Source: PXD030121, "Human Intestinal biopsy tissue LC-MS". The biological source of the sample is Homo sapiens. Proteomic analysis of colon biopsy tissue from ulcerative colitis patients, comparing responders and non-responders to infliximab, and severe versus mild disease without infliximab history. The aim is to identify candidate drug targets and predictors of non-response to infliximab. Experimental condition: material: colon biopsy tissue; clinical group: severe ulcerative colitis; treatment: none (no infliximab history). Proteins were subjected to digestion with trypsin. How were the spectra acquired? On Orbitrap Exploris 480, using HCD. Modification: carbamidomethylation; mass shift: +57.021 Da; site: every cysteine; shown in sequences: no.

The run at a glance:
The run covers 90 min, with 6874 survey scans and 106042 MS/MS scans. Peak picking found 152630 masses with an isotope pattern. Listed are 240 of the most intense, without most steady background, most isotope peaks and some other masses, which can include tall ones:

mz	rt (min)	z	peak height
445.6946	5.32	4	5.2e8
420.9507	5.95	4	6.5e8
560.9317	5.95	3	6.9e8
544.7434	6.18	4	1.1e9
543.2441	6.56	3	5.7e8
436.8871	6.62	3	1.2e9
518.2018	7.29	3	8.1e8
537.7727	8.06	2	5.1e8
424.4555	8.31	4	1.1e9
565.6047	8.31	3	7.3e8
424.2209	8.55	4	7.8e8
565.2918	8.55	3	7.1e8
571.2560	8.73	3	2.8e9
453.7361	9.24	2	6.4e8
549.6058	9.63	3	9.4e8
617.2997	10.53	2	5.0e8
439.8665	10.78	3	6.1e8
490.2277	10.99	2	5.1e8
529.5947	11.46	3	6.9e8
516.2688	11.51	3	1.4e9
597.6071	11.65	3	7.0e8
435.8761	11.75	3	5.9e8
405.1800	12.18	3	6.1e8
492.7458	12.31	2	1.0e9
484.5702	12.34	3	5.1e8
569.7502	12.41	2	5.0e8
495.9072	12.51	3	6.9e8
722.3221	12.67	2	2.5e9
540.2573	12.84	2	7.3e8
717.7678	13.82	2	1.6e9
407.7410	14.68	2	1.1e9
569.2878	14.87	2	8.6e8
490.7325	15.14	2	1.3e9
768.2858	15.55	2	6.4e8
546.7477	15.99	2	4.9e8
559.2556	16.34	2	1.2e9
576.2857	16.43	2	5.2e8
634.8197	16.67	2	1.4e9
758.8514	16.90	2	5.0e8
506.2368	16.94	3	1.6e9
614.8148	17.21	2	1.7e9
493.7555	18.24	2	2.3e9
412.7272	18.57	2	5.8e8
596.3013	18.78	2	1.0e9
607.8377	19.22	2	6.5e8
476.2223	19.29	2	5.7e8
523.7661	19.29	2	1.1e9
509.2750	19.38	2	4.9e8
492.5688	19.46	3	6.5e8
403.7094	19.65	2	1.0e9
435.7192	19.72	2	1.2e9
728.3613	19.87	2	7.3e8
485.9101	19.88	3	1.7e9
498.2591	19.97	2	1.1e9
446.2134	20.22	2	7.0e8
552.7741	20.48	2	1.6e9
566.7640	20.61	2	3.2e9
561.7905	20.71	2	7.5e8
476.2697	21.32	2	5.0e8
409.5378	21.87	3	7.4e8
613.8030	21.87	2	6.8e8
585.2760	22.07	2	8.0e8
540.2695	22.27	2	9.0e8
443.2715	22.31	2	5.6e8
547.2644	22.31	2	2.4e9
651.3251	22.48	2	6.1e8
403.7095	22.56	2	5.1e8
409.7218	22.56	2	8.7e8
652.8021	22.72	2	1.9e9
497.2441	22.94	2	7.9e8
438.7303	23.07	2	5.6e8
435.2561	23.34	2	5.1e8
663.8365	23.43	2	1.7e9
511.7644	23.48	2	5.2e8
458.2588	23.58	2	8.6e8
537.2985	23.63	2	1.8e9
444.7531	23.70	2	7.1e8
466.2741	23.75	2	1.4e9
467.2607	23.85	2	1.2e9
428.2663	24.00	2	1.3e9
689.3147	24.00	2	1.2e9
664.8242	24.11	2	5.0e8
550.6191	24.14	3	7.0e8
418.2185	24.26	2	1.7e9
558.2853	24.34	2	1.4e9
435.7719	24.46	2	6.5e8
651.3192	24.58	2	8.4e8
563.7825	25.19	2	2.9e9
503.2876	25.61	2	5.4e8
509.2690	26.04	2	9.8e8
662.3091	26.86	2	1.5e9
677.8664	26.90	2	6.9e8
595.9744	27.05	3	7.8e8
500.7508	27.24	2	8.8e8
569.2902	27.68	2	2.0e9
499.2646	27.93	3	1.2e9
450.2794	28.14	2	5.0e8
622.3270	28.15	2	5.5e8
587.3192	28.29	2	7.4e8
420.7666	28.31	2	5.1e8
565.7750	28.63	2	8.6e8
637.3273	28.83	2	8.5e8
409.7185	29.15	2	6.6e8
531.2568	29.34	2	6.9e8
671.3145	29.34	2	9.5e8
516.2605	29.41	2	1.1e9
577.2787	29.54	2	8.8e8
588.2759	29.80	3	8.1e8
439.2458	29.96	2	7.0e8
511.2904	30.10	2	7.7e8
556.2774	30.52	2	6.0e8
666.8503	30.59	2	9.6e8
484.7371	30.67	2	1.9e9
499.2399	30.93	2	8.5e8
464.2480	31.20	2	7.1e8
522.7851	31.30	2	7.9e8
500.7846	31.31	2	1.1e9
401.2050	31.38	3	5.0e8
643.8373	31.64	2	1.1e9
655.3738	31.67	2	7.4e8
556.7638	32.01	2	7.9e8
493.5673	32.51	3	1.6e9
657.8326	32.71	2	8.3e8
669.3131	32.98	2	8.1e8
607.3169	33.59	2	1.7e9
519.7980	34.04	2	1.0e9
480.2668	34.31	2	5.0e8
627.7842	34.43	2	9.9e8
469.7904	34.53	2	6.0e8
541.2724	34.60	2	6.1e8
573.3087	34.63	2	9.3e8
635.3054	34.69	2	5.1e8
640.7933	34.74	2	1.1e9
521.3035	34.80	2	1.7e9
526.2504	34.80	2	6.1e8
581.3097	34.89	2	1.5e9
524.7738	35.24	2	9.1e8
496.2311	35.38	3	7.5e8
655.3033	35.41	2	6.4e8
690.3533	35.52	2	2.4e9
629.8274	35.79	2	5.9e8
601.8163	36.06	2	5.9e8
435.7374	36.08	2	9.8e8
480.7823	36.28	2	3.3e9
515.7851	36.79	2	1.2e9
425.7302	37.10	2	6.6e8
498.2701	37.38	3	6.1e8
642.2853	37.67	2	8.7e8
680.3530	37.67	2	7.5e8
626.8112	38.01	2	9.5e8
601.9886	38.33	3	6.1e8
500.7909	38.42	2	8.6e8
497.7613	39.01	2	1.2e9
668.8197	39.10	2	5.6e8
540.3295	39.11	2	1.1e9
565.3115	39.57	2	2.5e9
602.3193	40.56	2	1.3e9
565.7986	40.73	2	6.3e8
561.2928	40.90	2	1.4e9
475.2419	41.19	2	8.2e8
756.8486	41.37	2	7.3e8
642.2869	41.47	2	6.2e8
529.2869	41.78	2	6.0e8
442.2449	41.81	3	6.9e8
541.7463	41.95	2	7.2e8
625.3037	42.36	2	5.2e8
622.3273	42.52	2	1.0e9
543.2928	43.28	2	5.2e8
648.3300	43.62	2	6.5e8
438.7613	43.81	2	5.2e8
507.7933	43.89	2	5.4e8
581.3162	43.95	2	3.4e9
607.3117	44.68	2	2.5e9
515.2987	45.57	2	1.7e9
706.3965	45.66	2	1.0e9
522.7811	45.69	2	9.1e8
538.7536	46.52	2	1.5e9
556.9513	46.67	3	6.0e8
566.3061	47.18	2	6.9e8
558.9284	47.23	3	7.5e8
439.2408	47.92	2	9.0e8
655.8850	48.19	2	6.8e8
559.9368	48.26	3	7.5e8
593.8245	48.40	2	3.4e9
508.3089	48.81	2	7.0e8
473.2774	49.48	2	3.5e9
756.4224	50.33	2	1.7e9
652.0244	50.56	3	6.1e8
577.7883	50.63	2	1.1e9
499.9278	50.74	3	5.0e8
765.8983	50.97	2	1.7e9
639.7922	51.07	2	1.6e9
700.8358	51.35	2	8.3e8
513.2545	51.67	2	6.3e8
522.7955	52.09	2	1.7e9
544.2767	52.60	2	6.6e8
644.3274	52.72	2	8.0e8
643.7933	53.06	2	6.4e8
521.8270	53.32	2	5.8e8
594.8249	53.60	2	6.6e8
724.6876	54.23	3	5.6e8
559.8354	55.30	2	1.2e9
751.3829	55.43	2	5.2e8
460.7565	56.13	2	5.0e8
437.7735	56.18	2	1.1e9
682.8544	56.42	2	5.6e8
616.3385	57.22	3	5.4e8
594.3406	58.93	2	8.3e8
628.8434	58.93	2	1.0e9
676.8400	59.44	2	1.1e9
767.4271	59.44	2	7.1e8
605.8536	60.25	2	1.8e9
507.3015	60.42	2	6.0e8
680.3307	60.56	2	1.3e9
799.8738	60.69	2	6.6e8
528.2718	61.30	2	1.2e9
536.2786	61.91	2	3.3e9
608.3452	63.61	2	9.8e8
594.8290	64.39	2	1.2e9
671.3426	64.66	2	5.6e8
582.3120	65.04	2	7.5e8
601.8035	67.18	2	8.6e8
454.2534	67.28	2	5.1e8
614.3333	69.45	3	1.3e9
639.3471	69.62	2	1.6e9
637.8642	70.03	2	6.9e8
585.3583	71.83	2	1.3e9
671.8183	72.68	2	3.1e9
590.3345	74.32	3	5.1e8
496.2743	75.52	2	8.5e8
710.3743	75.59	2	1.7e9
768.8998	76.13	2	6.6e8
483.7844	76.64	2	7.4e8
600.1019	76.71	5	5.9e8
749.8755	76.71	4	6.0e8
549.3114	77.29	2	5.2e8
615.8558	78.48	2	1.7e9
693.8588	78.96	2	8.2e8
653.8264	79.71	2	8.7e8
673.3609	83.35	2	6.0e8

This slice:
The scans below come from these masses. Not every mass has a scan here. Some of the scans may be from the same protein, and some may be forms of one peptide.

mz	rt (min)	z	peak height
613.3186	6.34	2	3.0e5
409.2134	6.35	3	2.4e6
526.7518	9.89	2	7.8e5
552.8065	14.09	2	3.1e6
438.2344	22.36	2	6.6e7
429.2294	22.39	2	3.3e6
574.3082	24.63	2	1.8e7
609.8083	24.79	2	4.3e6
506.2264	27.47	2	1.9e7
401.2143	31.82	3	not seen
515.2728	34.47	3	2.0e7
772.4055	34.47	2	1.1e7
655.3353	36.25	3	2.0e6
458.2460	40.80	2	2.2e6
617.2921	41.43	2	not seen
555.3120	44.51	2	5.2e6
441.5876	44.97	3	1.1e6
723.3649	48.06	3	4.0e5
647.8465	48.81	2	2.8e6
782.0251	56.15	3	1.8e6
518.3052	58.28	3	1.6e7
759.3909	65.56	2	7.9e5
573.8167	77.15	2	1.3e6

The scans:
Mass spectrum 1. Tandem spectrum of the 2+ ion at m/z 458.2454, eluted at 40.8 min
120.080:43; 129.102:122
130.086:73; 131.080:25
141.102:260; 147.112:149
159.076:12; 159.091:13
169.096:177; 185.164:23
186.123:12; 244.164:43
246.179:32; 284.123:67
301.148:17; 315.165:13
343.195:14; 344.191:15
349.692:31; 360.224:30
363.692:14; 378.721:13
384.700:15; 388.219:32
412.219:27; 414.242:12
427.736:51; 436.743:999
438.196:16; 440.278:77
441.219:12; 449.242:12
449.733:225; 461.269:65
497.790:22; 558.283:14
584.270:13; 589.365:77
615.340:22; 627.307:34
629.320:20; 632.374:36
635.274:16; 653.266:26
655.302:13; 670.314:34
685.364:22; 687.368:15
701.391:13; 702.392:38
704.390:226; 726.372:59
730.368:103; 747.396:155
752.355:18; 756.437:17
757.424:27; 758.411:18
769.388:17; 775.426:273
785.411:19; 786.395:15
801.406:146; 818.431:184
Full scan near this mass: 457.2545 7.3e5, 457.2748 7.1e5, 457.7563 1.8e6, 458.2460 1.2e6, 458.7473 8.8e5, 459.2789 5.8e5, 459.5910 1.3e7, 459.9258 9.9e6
Fragment annotation: y1-H2O 129.102 | y1-NH3 130.086 | y1 147.112 | b2-NH3 169.096 | b2 186.123 | y2 246.179 | int(TNV) 315.165 | y3-NH3 343.195 | y3 360.224 | b5-NH3 438.196 | precursor-H2O++ 449.242 | precursor-NH3++ 449.733 | y4 461.269 | b7 670.314 | y7 730.368 | b8-NH3 752.355 | b8 769.388
Ranking:
#1 KGPDGTNVK | 95%

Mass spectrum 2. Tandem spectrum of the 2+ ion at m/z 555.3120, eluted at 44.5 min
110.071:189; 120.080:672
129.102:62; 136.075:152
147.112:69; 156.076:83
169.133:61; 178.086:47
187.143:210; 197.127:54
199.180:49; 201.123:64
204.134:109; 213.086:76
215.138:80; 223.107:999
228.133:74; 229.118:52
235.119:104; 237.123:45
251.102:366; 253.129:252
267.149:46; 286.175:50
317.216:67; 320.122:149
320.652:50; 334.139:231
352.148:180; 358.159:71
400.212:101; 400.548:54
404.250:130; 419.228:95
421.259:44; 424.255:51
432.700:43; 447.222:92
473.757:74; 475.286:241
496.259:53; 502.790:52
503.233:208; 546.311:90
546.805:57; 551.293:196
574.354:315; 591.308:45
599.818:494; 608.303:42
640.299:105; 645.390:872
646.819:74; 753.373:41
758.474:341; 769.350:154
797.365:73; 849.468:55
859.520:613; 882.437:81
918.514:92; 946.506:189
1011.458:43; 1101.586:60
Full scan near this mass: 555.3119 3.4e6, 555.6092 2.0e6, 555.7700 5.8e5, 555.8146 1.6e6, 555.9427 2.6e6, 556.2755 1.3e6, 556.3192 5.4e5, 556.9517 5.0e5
Fragment annotation: y1-H2O 129.102 | Imm-Y 136.075 | y1 147.112 | int(TI-CO) 187.143 | int(TI-H2O) 197.127 | int(SL) 201.123 | y2 204.134 | int(TI) 215.138 | a2 223.107 | b2 251.102 | int(TIA) 286.175 | y3 317.216 | b3-H2O 334.139 | b3 352.148 | y4 404.250 | y9-H2O++ 421.259 | b4-H2O 447.222 | y5 475.286 | y10-H2O++ 502.790 | precursor-H2O++ 546.311 | y6 574.354 | y7 645.390 | y8 758.474 | y9 859.520
Ranking:
#1 SYTIAVASLGK | 99%

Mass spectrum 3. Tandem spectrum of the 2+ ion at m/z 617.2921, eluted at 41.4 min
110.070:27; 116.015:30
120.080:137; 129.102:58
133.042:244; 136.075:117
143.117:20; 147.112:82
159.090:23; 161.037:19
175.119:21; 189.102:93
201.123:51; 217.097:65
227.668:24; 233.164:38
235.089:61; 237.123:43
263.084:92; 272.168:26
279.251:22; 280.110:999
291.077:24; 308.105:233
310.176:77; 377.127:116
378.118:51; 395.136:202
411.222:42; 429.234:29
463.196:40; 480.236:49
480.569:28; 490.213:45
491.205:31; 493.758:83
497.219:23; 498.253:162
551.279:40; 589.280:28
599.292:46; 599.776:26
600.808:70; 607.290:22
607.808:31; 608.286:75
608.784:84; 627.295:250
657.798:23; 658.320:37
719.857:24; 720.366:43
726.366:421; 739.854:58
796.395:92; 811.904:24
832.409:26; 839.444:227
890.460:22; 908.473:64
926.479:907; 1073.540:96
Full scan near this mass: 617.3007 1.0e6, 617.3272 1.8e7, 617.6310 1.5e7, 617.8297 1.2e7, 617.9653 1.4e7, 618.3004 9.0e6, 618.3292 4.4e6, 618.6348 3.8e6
Fragment annotation: Imm-F 120.080 | y1-H2O 129.102 | a1 133.042 | Imm-Y 136.075 | y1 147.112 | int(SL) 201.123 | a2 280.110 | b2 308.105 | y2 310.176 | b3-H2O 377.127 | b3 395.136 | y3 411.222 | int(SLVE) 429.234 | b4-H2O 490.213 | y4 498.253 | b5-H2O 589.280 | b5 607.290 | precursor-H2O++ 608.286 | precursor-NH3++ 608.784 | y5 627.295 | y6 726.366 | y7 839.444 | y8-H2O 908.473 | y8 926.479 | y9 1073.540
Ranking:
#1 CFSLVESTYK | 99%

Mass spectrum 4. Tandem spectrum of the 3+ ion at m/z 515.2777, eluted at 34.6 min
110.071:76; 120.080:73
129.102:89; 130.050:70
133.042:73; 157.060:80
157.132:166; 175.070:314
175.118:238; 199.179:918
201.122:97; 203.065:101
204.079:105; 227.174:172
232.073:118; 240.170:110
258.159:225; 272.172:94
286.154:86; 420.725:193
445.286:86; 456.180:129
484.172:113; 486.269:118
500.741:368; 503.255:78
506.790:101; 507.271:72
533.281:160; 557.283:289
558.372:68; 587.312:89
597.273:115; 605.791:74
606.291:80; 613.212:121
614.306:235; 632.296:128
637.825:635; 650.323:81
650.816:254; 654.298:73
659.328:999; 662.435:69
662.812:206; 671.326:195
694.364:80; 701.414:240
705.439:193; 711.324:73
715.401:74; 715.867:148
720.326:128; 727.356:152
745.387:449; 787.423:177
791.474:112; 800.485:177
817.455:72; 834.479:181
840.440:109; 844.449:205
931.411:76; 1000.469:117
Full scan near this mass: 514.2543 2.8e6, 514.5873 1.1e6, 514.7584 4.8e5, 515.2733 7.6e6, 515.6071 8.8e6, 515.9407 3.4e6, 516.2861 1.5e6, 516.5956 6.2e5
Fragment annotation: Imm-H 110.071 | Imm-F 120.080 | y1 175.118 | a2 199.179 | b2 227.174 | y3 445.286 | y7++ 486.269 | y4 558.372 | y11-H2O++ 650.323 | y11-NH3++ 650.816 | y11++ 659.328 | y5 705.439 | y12++ 715.867 | y6-NH3 817.455 | y6 834.479
Ranking:
#1 LISSDGHEFIVK[Carbamyl]R | 85%
#2 none of these | 15%

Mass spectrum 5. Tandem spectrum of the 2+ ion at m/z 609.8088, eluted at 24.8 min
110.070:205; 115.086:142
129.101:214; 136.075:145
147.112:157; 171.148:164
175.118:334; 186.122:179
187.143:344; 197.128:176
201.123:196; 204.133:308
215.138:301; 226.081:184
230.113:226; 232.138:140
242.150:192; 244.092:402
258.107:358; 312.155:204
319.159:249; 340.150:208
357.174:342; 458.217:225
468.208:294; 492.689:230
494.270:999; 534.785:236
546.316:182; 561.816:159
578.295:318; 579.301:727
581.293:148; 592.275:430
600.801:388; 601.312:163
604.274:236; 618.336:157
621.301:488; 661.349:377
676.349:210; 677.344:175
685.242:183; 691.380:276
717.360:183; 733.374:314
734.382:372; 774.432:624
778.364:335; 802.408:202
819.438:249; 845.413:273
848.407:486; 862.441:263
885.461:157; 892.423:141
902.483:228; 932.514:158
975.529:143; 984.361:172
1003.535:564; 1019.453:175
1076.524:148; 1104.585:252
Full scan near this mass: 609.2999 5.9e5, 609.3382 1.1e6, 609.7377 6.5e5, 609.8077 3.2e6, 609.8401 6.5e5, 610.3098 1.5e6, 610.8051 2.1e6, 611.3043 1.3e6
Fragment annotation: y1-H2O 129.101 | y1 147.112 | y2-H2O 186.122 | y2 204.133 | b2-H2O 226.081 | b2 244.092 | y3 319.159 | b3-NH3 340.150 | b3 357.174 | b4-NH3 468.208 | b5-NH3 581.293 | precursor-H2O++ 600.801 | y5-NH3 604.274 | y5 621.301 | y6-NH3 717.360 | y6 734.382 | y7-NH3 845.413 | y7 862.441 | y8 975.529
Ranking:
#1 QDIQIMK[Carbamyl]DGK | 90%

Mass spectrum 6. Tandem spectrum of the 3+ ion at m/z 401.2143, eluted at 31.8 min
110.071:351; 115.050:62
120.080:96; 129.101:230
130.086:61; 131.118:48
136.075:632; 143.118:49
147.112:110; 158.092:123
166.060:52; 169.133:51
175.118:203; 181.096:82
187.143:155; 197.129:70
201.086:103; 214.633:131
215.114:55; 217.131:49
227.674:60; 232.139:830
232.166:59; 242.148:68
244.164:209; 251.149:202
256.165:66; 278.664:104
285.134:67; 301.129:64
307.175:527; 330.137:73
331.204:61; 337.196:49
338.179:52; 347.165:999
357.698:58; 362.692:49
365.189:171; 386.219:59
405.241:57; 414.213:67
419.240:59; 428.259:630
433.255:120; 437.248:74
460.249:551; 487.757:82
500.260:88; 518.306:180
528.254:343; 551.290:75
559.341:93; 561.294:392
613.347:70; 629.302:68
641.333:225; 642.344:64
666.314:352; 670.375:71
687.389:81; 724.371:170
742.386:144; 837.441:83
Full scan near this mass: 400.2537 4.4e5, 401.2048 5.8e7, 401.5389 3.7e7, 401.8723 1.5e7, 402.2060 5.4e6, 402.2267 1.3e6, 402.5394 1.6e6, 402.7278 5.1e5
Fragment annotation: Imm-H 110.071 | Imm-Y 136.075 | y1-NH3 158.092 | y1 175.118 | a3 337.196 | b3 365.189 | int(HLY) 414.213 | a4 500.260 | b4 528.254 | y5 561.294 | b5 641.333 | y7 837.441
Ranking:
#1 NHLYLGETVR | 95%

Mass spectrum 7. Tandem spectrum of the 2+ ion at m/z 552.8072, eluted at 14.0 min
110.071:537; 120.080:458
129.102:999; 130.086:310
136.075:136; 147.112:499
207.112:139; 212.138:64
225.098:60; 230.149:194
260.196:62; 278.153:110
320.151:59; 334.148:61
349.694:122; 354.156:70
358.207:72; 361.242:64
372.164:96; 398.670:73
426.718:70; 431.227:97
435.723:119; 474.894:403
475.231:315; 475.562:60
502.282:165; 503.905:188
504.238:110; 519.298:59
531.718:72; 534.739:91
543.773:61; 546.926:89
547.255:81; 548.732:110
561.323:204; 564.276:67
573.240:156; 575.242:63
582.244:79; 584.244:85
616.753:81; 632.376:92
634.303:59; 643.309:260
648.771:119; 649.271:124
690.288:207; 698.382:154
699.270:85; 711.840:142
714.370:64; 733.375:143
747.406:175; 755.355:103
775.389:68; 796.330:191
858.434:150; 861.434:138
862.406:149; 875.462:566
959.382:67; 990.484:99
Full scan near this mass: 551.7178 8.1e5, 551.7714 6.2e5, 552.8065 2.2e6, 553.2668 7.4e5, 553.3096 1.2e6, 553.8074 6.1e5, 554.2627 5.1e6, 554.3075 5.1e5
Fragment annotation: y1-H2O 129.102 | y1-NH3 130.086 | y1 147.112 | b2-H2O 212.138 | b2 230.149 | y2 278.153 | b3 358.207 | y8++ 502.282 | y4 519.298 | y5 632.376 | b6 714.370 | y6 747.406 | y7-NH3 858.434 | y7 875.462
Ranking:
#1 TKQDIQIMK | 99%

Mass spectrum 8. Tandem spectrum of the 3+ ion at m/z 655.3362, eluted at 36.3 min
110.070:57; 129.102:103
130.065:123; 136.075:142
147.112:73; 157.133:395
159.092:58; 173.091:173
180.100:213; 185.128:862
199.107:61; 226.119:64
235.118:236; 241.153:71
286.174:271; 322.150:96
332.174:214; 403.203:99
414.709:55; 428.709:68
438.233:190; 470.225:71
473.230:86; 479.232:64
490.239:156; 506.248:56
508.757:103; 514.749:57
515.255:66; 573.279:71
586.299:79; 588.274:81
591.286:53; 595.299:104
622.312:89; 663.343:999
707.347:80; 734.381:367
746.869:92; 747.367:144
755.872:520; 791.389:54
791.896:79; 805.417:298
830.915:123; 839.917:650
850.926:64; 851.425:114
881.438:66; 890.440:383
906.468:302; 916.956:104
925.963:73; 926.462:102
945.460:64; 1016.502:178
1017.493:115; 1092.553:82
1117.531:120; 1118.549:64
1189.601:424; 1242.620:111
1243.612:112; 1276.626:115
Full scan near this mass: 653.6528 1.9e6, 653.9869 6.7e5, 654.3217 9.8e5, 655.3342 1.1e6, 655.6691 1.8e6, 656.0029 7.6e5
Fragment annotation: Imm-H 110.070 | y1-H2O 129.102 | Imm-Y 136.075 | y1 147.112 | a2 157.133 | Imm-W 159.092 | int(AT) 173.091 | b2 185.128 | int(TP) 199.107 | int(PQ) 226.119 | int(PH) 235.118 | b3 286.174 | int(PHS) 322.150 | y5++ 332.174 | y3 438.233 | int(PAPHS) 490.239 | y10-H2O++ 586.299 | y10++ 595.299 | y5 663.343 | y12++ 707.347 | y6 734.381 | y13-H2O++ 746.869 | y13-NH3++ 747.367 | y13++ 755.872 | y14++ 791.389 | y14++ M+1 791.896 | y7 805.417 | y15-H2O++ 830.915 | y15++ 839.917 | y16-H2O++ 881.438 | y16++ 890.440 | y8 906.468 | y17-H2O++ 916.956 | y17++ 925.963 | y17++ M+1 926.462 | y9 1092.553 | y10 1189.601 | y11 1276.626
Ranking:
#1 IATPAPHSPWTAAPQYQK | 99%

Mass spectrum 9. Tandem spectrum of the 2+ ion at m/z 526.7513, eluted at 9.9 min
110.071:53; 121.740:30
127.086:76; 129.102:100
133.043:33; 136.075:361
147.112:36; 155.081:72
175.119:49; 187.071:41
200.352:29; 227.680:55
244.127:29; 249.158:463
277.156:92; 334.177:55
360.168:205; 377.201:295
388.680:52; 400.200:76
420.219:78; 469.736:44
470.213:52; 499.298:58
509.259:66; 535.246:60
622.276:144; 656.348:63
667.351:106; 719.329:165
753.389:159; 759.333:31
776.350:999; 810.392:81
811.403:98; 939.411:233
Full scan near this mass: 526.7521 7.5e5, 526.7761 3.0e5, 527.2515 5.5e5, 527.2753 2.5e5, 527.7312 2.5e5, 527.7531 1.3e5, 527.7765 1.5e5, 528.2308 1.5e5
Fragment annotation: int(GP-CO) 127.086 | Imm-Y 136.075 | int(GP) 155.081 | y1 175.119 | a2 249.158 | b2 277.156 | b3 334.177 | y7++ 360.168 | y8++ 388.680 | y4 420.219 | y9++ 470.213 | y5 535.246 | y6 622.276 | y7 719.329 | y8-NH3 759.333 | y8 776.350 | y9 939.411
Ranking:
#1 IYGPSDSASR | 99%

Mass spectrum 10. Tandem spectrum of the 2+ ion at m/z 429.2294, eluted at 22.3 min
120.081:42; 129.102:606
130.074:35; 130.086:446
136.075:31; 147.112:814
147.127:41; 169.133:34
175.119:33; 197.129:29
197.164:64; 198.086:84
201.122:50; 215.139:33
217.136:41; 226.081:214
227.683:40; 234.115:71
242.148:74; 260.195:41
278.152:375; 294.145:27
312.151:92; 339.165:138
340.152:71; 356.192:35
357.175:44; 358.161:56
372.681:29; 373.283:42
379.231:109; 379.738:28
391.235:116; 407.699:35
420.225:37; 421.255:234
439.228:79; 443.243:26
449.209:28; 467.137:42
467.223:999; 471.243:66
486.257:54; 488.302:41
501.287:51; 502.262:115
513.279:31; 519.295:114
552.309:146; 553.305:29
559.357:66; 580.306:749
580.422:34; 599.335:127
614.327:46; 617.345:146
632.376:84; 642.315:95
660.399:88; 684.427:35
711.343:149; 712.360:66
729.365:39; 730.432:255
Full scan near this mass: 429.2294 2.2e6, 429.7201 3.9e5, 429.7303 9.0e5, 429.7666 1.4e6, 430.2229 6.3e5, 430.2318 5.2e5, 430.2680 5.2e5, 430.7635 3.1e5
Against scan 7, the neutral mass is about 247.16 Da lighter. Shared peaks include scan 7's y1, y2, y4 and y5. Moved by the same mass: that scan's b6 to 467.223 (b4 here).
Fragment annotation: y1-H2O 129.102 | y1-NH3 130.086 | y1 147.112 | a2 198.086 | b2 226.081 | int(IQ) 242.148 | y2 278.152 | b3 339.165 | y6-H2O++ 356.192 | y3 391.235 | precursor-H2O++ 420.225 | a4 439.228 | b4-H2O 449.209 | b4 467.223 | y4-NH3 502.262 | y4 519.295 | a5 552.309 | b5 580.306 | y5 632.376 | b6 711.343 | y6-NH3 712.360
Ranking:
#1 QD[Dehydrated]IQIMK | 90%

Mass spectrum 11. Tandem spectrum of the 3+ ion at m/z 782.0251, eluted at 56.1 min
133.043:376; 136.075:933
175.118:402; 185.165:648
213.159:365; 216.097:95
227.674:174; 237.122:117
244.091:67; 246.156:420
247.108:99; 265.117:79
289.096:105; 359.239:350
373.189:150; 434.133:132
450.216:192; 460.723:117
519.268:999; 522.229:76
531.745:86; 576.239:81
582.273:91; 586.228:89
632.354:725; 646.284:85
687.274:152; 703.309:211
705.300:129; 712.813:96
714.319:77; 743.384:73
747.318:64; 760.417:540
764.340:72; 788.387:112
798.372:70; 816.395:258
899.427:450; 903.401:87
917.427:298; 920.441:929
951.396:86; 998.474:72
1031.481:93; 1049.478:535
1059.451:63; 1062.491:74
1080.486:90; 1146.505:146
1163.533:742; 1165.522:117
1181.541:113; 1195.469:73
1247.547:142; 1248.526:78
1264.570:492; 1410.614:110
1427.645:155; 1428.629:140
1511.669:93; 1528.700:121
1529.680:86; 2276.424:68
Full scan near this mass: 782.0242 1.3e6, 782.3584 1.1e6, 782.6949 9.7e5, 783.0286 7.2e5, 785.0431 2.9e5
Fragment annotation: Imm-C(cam) 133.043 | Imm-Y 136.075 | y1 175.118 | a2 185.165 | b2 213.159 | int(TN) 216.097 | int(TY-CO) 237.122 | int(NE) 244.091 | y2 246.156 | int(TY-H2O) 247.108 | int(TY) 265.117 | int(CQ) 289.096 | y3 359.239 | b3 373.189 | int(CGTD) 434.133 | y7++ 460.723 | y4 519.268 | y9++ 582.273 | y5 632.354 | b6 646.284 | b7 703.309 | y11++ 714.319 | y6-NH3 743.384 | y6 760.417 | b8-H2O 798.372 | b8 816.395 | b9-H2O 899.427 | y7-NH3 903.401 | b9 917.427 | y7 920.441 | y8-H2O 1031.481 | y8 1049.478 | b10-H2O 1062.491 | b10 1080.486 | y9-NH3 1146.505 | y9 1163.533 | b11 1181.541 | y10-NH3 1247.547 | y10 1264.570 | y11-NH3 1410.614 | y11 1427.645 | y12-NH3 1511.669 | y12 1528.700
Ranking:
#1 LVCGTDGLTYTNECQLCLAR | 99%

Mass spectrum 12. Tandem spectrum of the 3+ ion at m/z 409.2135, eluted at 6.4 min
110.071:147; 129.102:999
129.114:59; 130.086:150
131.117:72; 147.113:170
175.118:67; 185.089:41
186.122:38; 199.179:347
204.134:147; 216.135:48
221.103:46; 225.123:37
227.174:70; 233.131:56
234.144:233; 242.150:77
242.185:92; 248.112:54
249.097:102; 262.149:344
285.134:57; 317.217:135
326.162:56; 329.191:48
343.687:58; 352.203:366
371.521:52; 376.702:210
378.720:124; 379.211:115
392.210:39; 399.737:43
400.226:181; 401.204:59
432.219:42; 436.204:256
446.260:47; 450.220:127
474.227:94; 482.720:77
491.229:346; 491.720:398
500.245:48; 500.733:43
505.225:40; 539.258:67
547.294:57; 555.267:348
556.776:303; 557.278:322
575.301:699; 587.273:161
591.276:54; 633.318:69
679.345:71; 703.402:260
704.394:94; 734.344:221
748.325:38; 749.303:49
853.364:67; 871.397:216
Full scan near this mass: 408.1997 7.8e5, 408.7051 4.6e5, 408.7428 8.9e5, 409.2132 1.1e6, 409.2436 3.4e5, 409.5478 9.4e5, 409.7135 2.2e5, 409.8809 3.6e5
Fragment annotation: Imm-H 110.071 | y1-H2O 129.102 | y1-NH3 130.086 | y1 147.113 | a2 199.179 | y2-H2O 216.135 | b2 227.174 | y2 234.144 | y5-H2O++ 285.134 | y9+++ 371.521 | y7++ 436.204 | y4 450.220 | y8-H2O++ 491.229 | y8-NH3++ 491.720 | y9++ 556.776 | y9++ M+1 557.278 | y5 587.273 | y6 734.344 | y7 871.397
Ranking:
#1 ILQHFHSESK | 99%

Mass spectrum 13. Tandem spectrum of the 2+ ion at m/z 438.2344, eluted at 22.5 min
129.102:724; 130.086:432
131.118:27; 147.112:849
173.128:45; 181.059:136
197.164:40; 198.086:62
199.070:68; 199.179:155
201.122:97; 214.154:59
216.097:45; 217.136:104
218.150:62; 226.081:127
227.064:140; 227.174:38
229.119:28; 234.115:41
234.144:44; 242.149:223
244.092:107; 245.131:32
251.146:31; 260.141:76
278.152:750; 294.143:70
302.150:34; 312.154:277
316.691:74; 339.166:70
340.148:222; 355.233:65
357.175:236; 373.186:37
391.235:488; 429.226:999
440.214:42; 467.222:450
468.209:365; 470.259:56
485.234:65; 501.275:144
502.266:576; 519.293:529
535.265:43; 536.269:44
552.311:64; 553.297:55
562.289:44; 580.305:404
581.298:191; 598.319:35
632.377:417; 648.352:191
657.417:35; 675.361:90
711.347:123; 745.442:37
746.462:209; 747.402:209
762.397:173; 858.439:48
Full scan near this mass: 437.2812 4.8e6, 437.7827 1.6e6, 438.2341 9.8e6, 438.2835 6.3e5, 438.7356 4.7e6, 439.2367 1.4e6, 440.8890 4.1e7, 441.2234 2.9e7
Compared with scan 10, this peptide measures about 18.01 Da heavier. Shared peaks include scan 10's y1, y2, y3, y4 and y5. Moved by the same mass: that scan's b2 to 244.092, b3 to 357.175, b4 to 485.234, b5 to 598.319.
Fragment annotation: y1-H2O 129.102 | y1-NH3 130.086 | y1 147.112 | int(DI-CO) 201.122 | int(IQ-CO) 214.154 | a2 216.097 | int(IM-CO) 217.136 | b2-H2O 226.081 | b2-NH3 227.064 | int(DI) 229.119 | int(IQ) 242.149 | b2 244.092 | int(IM) 245.131 | y2-H2O 260.141 | y2 278.152 | y5++ 316.691 | b3-H2O 339.166 | b3-NH3 340.148 | int(IQI) 355.233 | b3 357.175 | int(QIM) 373.186 | y3 391.235 | precursor-H2O++ 429.226 | b4-H2O 467.222 | b4-NH3 468.209 | int(DIQI) 470.259 | b4 485.234 | y4-NH3 502.266 | y4 519.293 | b5-H2O 580.305 | b5 598.319 | y5 632.377 | b6-H2O 711.347 | y6 747.402
Ranking:
#1 QDIQIMK | 99%

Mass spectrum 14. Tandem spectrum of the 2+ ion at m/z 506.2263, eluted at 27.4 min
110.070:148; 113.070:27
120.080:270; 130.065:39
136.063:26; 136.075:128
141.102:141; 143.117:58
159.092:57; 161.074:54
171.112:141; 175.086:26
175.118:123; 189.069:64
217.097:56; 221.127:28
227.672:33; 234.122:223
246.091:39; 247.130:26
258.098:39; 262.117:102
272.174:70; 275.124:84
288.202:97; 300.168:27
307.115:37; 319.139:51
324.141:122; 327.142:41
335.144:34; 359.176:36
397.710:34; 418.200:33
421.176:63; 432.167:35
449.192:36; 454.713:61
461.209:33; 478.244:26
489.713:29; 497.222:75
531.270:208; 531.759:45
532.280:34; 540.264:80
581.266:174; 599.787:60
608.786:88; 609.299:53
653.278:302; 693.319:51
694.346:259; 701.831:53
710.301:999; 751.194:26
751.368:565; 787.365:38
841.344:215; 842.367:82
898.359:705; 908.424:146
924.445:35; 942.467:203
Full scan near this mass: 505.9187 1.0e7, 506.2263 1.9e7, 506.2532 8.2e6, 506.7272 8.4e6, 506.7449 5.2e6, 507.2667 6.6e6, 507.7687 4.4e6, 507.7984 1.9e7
Fragment annotation: Imm-F 120.080 | a2 143.117 | int(GM-CO) 161.074 | b2 171.112 | y1 175.118 | int(GM) 189.069 | int(GMG) 246.091 | y5++ 327.142 | y2 335.144 | b4 359.176 | y7++ 421.176 | y3-NH3 432.167 | y3 449.192 | precursor-H2O++ 497.222 | y5 653.278 | y6 710.301 | y7 841.344 | y8 898.359
Ranking:
#1 LGMGFGNCR | 99%
Apparently also in the isolation window: NFGLYNER, 2+, precursor 506.74. Ions: b2 262.117 | b3 319.139 | y3 418.200 | y4 581.266 | y5 694.346 | y6 751.368

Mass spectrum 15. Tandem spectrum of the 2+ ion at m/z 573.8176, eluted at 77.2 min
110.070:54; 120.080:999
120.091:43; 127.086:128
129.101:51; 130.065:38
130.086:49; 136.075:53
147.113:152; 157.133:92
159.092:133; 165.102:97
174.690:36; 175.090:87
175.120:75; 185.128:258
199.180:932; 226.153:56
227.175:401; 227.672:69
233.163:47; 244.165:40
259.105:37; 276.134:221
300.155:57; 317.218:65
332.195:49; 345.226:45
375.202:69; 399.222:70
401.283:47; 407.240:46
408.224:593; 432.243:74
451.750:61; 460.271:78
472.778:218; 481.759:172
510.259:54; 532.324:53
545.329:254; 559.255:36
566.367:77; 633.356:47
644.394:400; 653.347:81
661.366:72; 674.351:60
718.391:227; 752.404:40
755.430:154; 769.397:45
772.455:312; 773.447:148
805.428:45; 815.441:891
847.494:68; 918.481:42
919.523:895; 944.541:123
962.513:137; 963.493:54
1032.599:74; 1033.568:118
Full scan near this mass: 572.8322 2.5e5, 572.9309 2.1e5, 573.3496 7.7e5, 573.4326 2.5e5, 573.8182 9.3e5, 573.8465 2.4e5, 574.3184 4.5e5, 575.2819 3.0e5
Fragment annotation: Imm-F 120.080 | a2 157.133 | y1 175.120 | b2 185.128 | b3 332.195 | y7-H2O++ 399.222 | y3 401.283 | y7++ 408.224 | y8++ 481.759 | y4 532.324 | y5 661.366 | y6 718.391 | y7 815.441 | y8 962.513
Ranking:
#1 LAFPGEMLLR | 99%

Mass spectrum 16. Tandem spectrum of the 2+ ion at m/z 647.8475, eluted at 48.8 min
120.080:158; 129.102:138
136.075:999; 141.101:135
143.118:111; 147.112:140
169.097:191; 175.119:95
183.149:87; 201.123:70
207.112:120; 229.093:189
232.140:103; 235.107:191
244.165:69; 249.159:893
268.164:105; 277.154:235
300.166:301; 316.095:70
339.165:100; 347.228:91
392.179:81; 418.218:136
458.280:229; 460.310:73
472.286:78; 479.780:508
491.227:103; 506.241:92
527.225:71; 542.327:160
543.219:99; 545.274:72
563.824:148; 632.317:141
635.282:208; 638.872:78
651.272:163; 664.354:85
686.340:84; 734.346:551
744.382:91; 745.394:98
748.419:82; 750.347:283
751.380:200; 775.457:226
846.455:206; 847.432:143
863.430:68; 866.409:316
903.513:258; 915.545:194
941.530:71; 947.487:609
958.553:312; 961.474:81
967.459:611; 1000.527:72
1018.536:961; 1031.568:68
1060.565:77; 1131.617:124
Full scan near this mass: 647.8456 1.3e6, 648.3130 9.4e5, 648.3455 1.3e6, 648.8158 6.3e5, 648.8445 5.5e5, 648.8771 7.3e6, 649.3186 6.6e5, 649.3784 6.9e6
Fragment annotation: y1-H2O 129.102 | Imm-Y 136.075 | y1 147.112 | a2 249.159 | b2 277.154 | y3 347.228 | b3 392.179 | y4 460.310 | y7 775.457 | y9 903.513 | y10-H2O 1000.527 | y10 1018.536 | y11 1131.617
Ranking:
#1 YLDGAESVLTVK | 99%

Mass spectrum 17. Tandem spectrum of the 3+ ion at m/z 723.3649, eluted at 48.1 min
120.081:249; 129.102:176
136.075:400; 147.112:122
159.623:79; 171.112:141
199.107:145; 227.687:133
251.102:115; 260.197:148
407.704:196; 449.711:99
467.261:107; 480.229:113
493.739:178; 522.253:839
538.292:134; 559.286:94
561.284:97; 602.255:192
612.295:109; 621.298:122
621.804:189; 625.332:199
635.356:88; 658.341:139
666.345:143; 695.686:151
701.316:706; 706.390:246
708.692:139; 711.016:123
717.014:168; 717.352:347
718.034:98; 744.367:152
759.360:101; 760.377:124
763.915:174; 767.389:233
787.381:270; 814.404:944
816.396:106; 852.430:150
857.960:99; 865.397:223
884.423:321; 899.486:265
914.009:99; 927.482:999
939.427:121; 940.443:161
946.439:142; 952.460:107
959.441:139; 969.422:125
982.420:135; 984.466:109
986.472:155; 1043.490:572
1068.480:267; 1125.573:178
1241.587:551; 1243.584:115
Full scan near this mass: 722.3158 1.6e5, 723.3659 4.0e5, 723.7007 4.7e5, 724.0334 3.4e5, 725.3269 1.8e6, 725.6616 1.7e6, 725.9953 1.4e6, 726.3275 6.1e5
Fragment annotation: y1-H2O 129.102 | y1 147.112 | int(PT-CO) 171.112 | int(PT) 199.107 | y2 260.197 | b8++ 407.704 | y10++ 522.253 | y5 561.284 | b6 602.255 | y12-H2O++ 612.295 | y12++ 621.298 | b7 701.316 | precursor-H2O+++ 717.352 | y7 760.377 | b8 814.404 | a9 899.486 | b9 927.482 | y9 946.439 | y10 1043.490 | b11 1125.573 | y12 1241.587
Ranking:
#1 RGDDTGVLLPTPGEAQDADLK | 99%

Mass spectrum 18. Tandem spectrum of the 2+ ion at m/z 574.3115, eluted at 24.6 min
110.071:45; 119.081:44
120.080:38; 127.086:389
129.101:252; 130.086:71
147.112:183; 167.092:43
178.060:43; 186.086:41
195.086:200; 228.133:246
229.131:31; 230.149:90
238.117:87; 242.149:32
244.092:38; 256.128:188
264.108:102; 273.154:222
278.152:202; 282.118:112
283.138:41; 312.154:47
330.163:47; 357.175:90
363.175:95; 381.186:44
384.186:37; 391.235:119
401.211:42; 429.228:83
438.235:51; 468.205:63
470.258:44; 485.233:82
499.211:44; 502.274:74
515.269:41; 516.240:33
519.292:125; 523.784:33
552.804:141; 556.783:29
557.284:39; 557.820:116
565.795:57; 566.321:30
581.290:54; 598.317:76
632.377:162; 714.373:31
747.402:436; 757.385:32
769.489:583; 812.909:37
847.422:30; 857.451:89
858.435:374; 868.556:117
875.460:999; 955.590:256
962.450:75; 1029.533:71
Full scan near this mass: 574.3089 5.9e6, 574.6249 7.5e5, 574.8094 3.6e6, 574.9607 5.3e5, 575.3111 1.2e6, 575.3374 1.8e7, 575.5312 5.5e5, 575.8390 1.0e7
Relative to scan 7, the neutral mass is about 43.01 Da heavier. Recurring here: that scan's y1, y2, y4, y5, y6 and y7. Moved by the same mass, divided by the ion's charge: scan 7's b2 to 273.154, b3 to 401.211, b6 to 757.385, y8++ to 523.784.
Fragment annotation: y1-H2O 129.101 | y1-NH3 130.086 | y1 147.112 | int(IQ) 242.149 | int(QD) 244.092 | b2-NH3 256.128 | b2 273.154 | y2 278.152 | int(QDI) 357.175 | b3-NH3 384.186 | y3 391.235 | b3 401.211 | y7-H2O++ 429.228 | y7++ 438.235 | int(DIQI) 470.258 | int(QDIQ) 485.233 | b4-NH3 499.211 | y8-NH3++ 515.269 | b4 516.240 | y4 519.292 | y8++ 523.784 | precursor-NH3++ 565.795 | y5 632.377 | y6 747.402 | b6 757.385 | y7-H2O 857.451 | y7-NH3 858.435 | y7 875.460 | y8-NH3 1029.533
Ranking:
#1 TK[Carbamyl]QDIQIMK | 90%

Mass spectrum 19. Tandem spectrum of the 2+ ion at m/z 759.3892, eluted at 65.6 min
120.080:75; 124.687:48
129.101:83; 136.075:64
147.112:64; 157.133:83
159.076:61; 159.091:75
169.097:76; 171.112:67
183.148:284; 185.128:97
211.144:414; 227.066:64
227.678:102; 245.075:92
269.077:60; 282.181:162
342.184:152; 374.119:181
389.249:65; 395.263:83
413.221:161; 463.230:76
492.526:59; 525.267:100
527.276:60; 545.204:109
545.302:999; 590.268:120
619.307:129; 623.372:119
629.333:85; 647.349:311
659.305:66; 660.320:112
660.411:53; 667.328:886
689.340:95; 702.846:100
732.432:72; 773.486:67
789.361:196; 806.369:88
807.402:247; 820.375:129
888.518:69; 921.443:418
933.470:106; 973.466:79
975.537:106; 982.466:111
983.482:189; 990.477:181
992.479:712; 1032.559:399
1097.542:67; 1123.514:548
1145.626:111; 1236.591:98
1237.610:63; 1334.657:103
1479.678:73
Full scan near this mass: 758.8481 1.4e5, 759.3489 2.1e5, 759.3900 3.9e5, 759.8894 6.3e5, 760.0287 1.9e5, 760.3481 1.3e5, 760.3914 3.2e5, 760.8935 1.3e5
Fragment annotation: Imm-F 120.080 | a2 157.133 | int(AP) 169.097 | int(PL-CO) 183.148 | b2 185.128 | int(PL) 211.144 | b3 282.181 | int(PLM) 342.184 | b4 395.263 | int(APLM) 413.221 | y5 545.302 | y6 660.320 | y12++ 667.328 | y13++ 702.846 | y7 807.402 | y8 921.443 | b9 973.466 | y9 992.479 | y10 1123.514 | y11 1236.591
Ranking:
#1 IAPLMANFDPSVSR | 99%

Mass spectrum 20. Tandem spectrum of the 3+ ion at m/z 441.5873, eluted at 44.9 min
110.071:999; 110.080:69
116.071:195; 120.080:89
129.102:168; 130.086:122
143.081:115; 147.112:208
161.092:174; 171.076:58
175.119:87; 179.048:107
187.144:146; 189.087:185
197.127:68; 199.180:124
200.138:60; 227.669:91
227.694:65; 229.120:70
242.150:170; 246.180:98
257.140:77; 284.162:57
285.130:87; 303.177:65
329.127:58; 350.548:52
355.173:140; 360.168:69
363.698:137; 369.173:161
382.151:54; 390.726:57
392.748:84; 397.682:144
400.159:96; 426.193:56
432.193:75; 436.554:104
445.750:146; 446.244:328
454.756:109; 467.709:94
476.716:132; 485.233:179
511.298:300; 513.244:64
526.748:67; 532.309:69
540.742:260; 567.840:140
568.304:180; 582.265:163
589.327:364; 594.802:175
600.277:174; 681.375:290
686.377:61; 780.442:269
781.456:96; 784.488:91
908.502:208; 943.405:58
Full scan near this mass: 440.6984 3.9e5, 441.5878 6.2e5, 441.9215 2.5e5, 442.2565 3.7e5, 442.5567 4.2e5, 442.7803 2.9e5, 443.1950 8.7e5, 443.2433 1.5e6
Fragment annotation: Imm-H 110.071 | a2 161.092 | b2-H2O 171.076 | y1 175.119 | b2 189.087 | b3-H2O 284.162 | y2 303.177 | y6++ 390.726 | y7-NH3++ 446.244 | y7++ 454.756 | y8++ 511.298 | y9++ 567.840 | y5 681.375 | y6 780.442 | y7 908.502
Ranking:
#1 STLLQVLQHQR | 99%

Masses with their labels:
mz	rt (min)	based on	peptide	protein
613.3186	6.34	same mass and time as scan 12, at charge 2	ILQHFHSESK	GATD1
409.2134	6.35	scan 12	ILQHFHSESK	GATD1
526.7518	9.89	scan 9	IYGPSDSASR	PLXDC2
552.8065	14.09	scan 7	TKQDIQIMK	SPINK4
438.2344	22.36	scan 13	QDIQIMK	SPINK4
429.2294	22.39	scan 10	QD[Dehydrated]IQIMK	SPINK4
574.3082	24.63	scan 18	TK[Carbamyl]QDIQIMK	SPINK4
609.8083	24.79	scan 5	QDIQIMK[Carbamyl]DGK	SPINK4
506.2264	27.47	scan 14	LGMGFGNCR	ARFGAP3
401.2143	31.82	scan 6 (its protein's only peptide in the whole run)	NHLYLGETVR	TRAPPC14 (rests on one peptide)
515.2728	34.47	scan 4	LISSDGHEFIVK[Carbamyl]R	ELOC
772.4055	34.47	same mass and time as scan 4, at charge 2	LISSDGHEFIVK[Carbamyl]R	ELOC
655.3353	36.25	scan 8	IATPAPHSPWTAAPQYQK	GNS
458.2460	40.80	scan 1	KGPDGTNVK	CLSTN1
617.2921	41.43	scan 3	CFSLVESTYK	GNPTG
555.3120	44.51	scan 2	SYTIAVASLGK	GLA
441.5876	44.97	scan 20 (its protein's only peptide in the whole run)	STLLQVLQHQR	TTC4 (rests on one peptide)
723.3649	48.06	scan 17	RGDDTGVLLPTPGEAQDADLK	FCGRT
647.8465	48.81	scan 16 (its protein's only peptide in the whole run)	YLDGAESVLTVK	ADGRF5 (rests on one peptide)
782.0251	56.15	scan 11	LVCGTDGLTYTNECQLCLAR	SPINK4
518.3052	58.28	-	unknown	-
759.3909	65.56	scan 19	IAPLMANFDPSVSR	PLXDC2
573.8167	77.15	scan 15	LAFPGEMLLR	SLC1A4

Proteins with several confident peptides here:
- Scans 5, 7, 10, 11, 13 and 18: 4 peptides of Serine protease inhibitor Kazal-type 4 (SPINK4, O60575). These scans cover residues 52-71 and 74-85 of its 86 residues.
- Scans 9 and 19: 2 peptides of Plexin domain-containing protein 2 (PLXDC2, Q6UX71). These scans cover residues 120-129 and 199-212 of its 529 residues.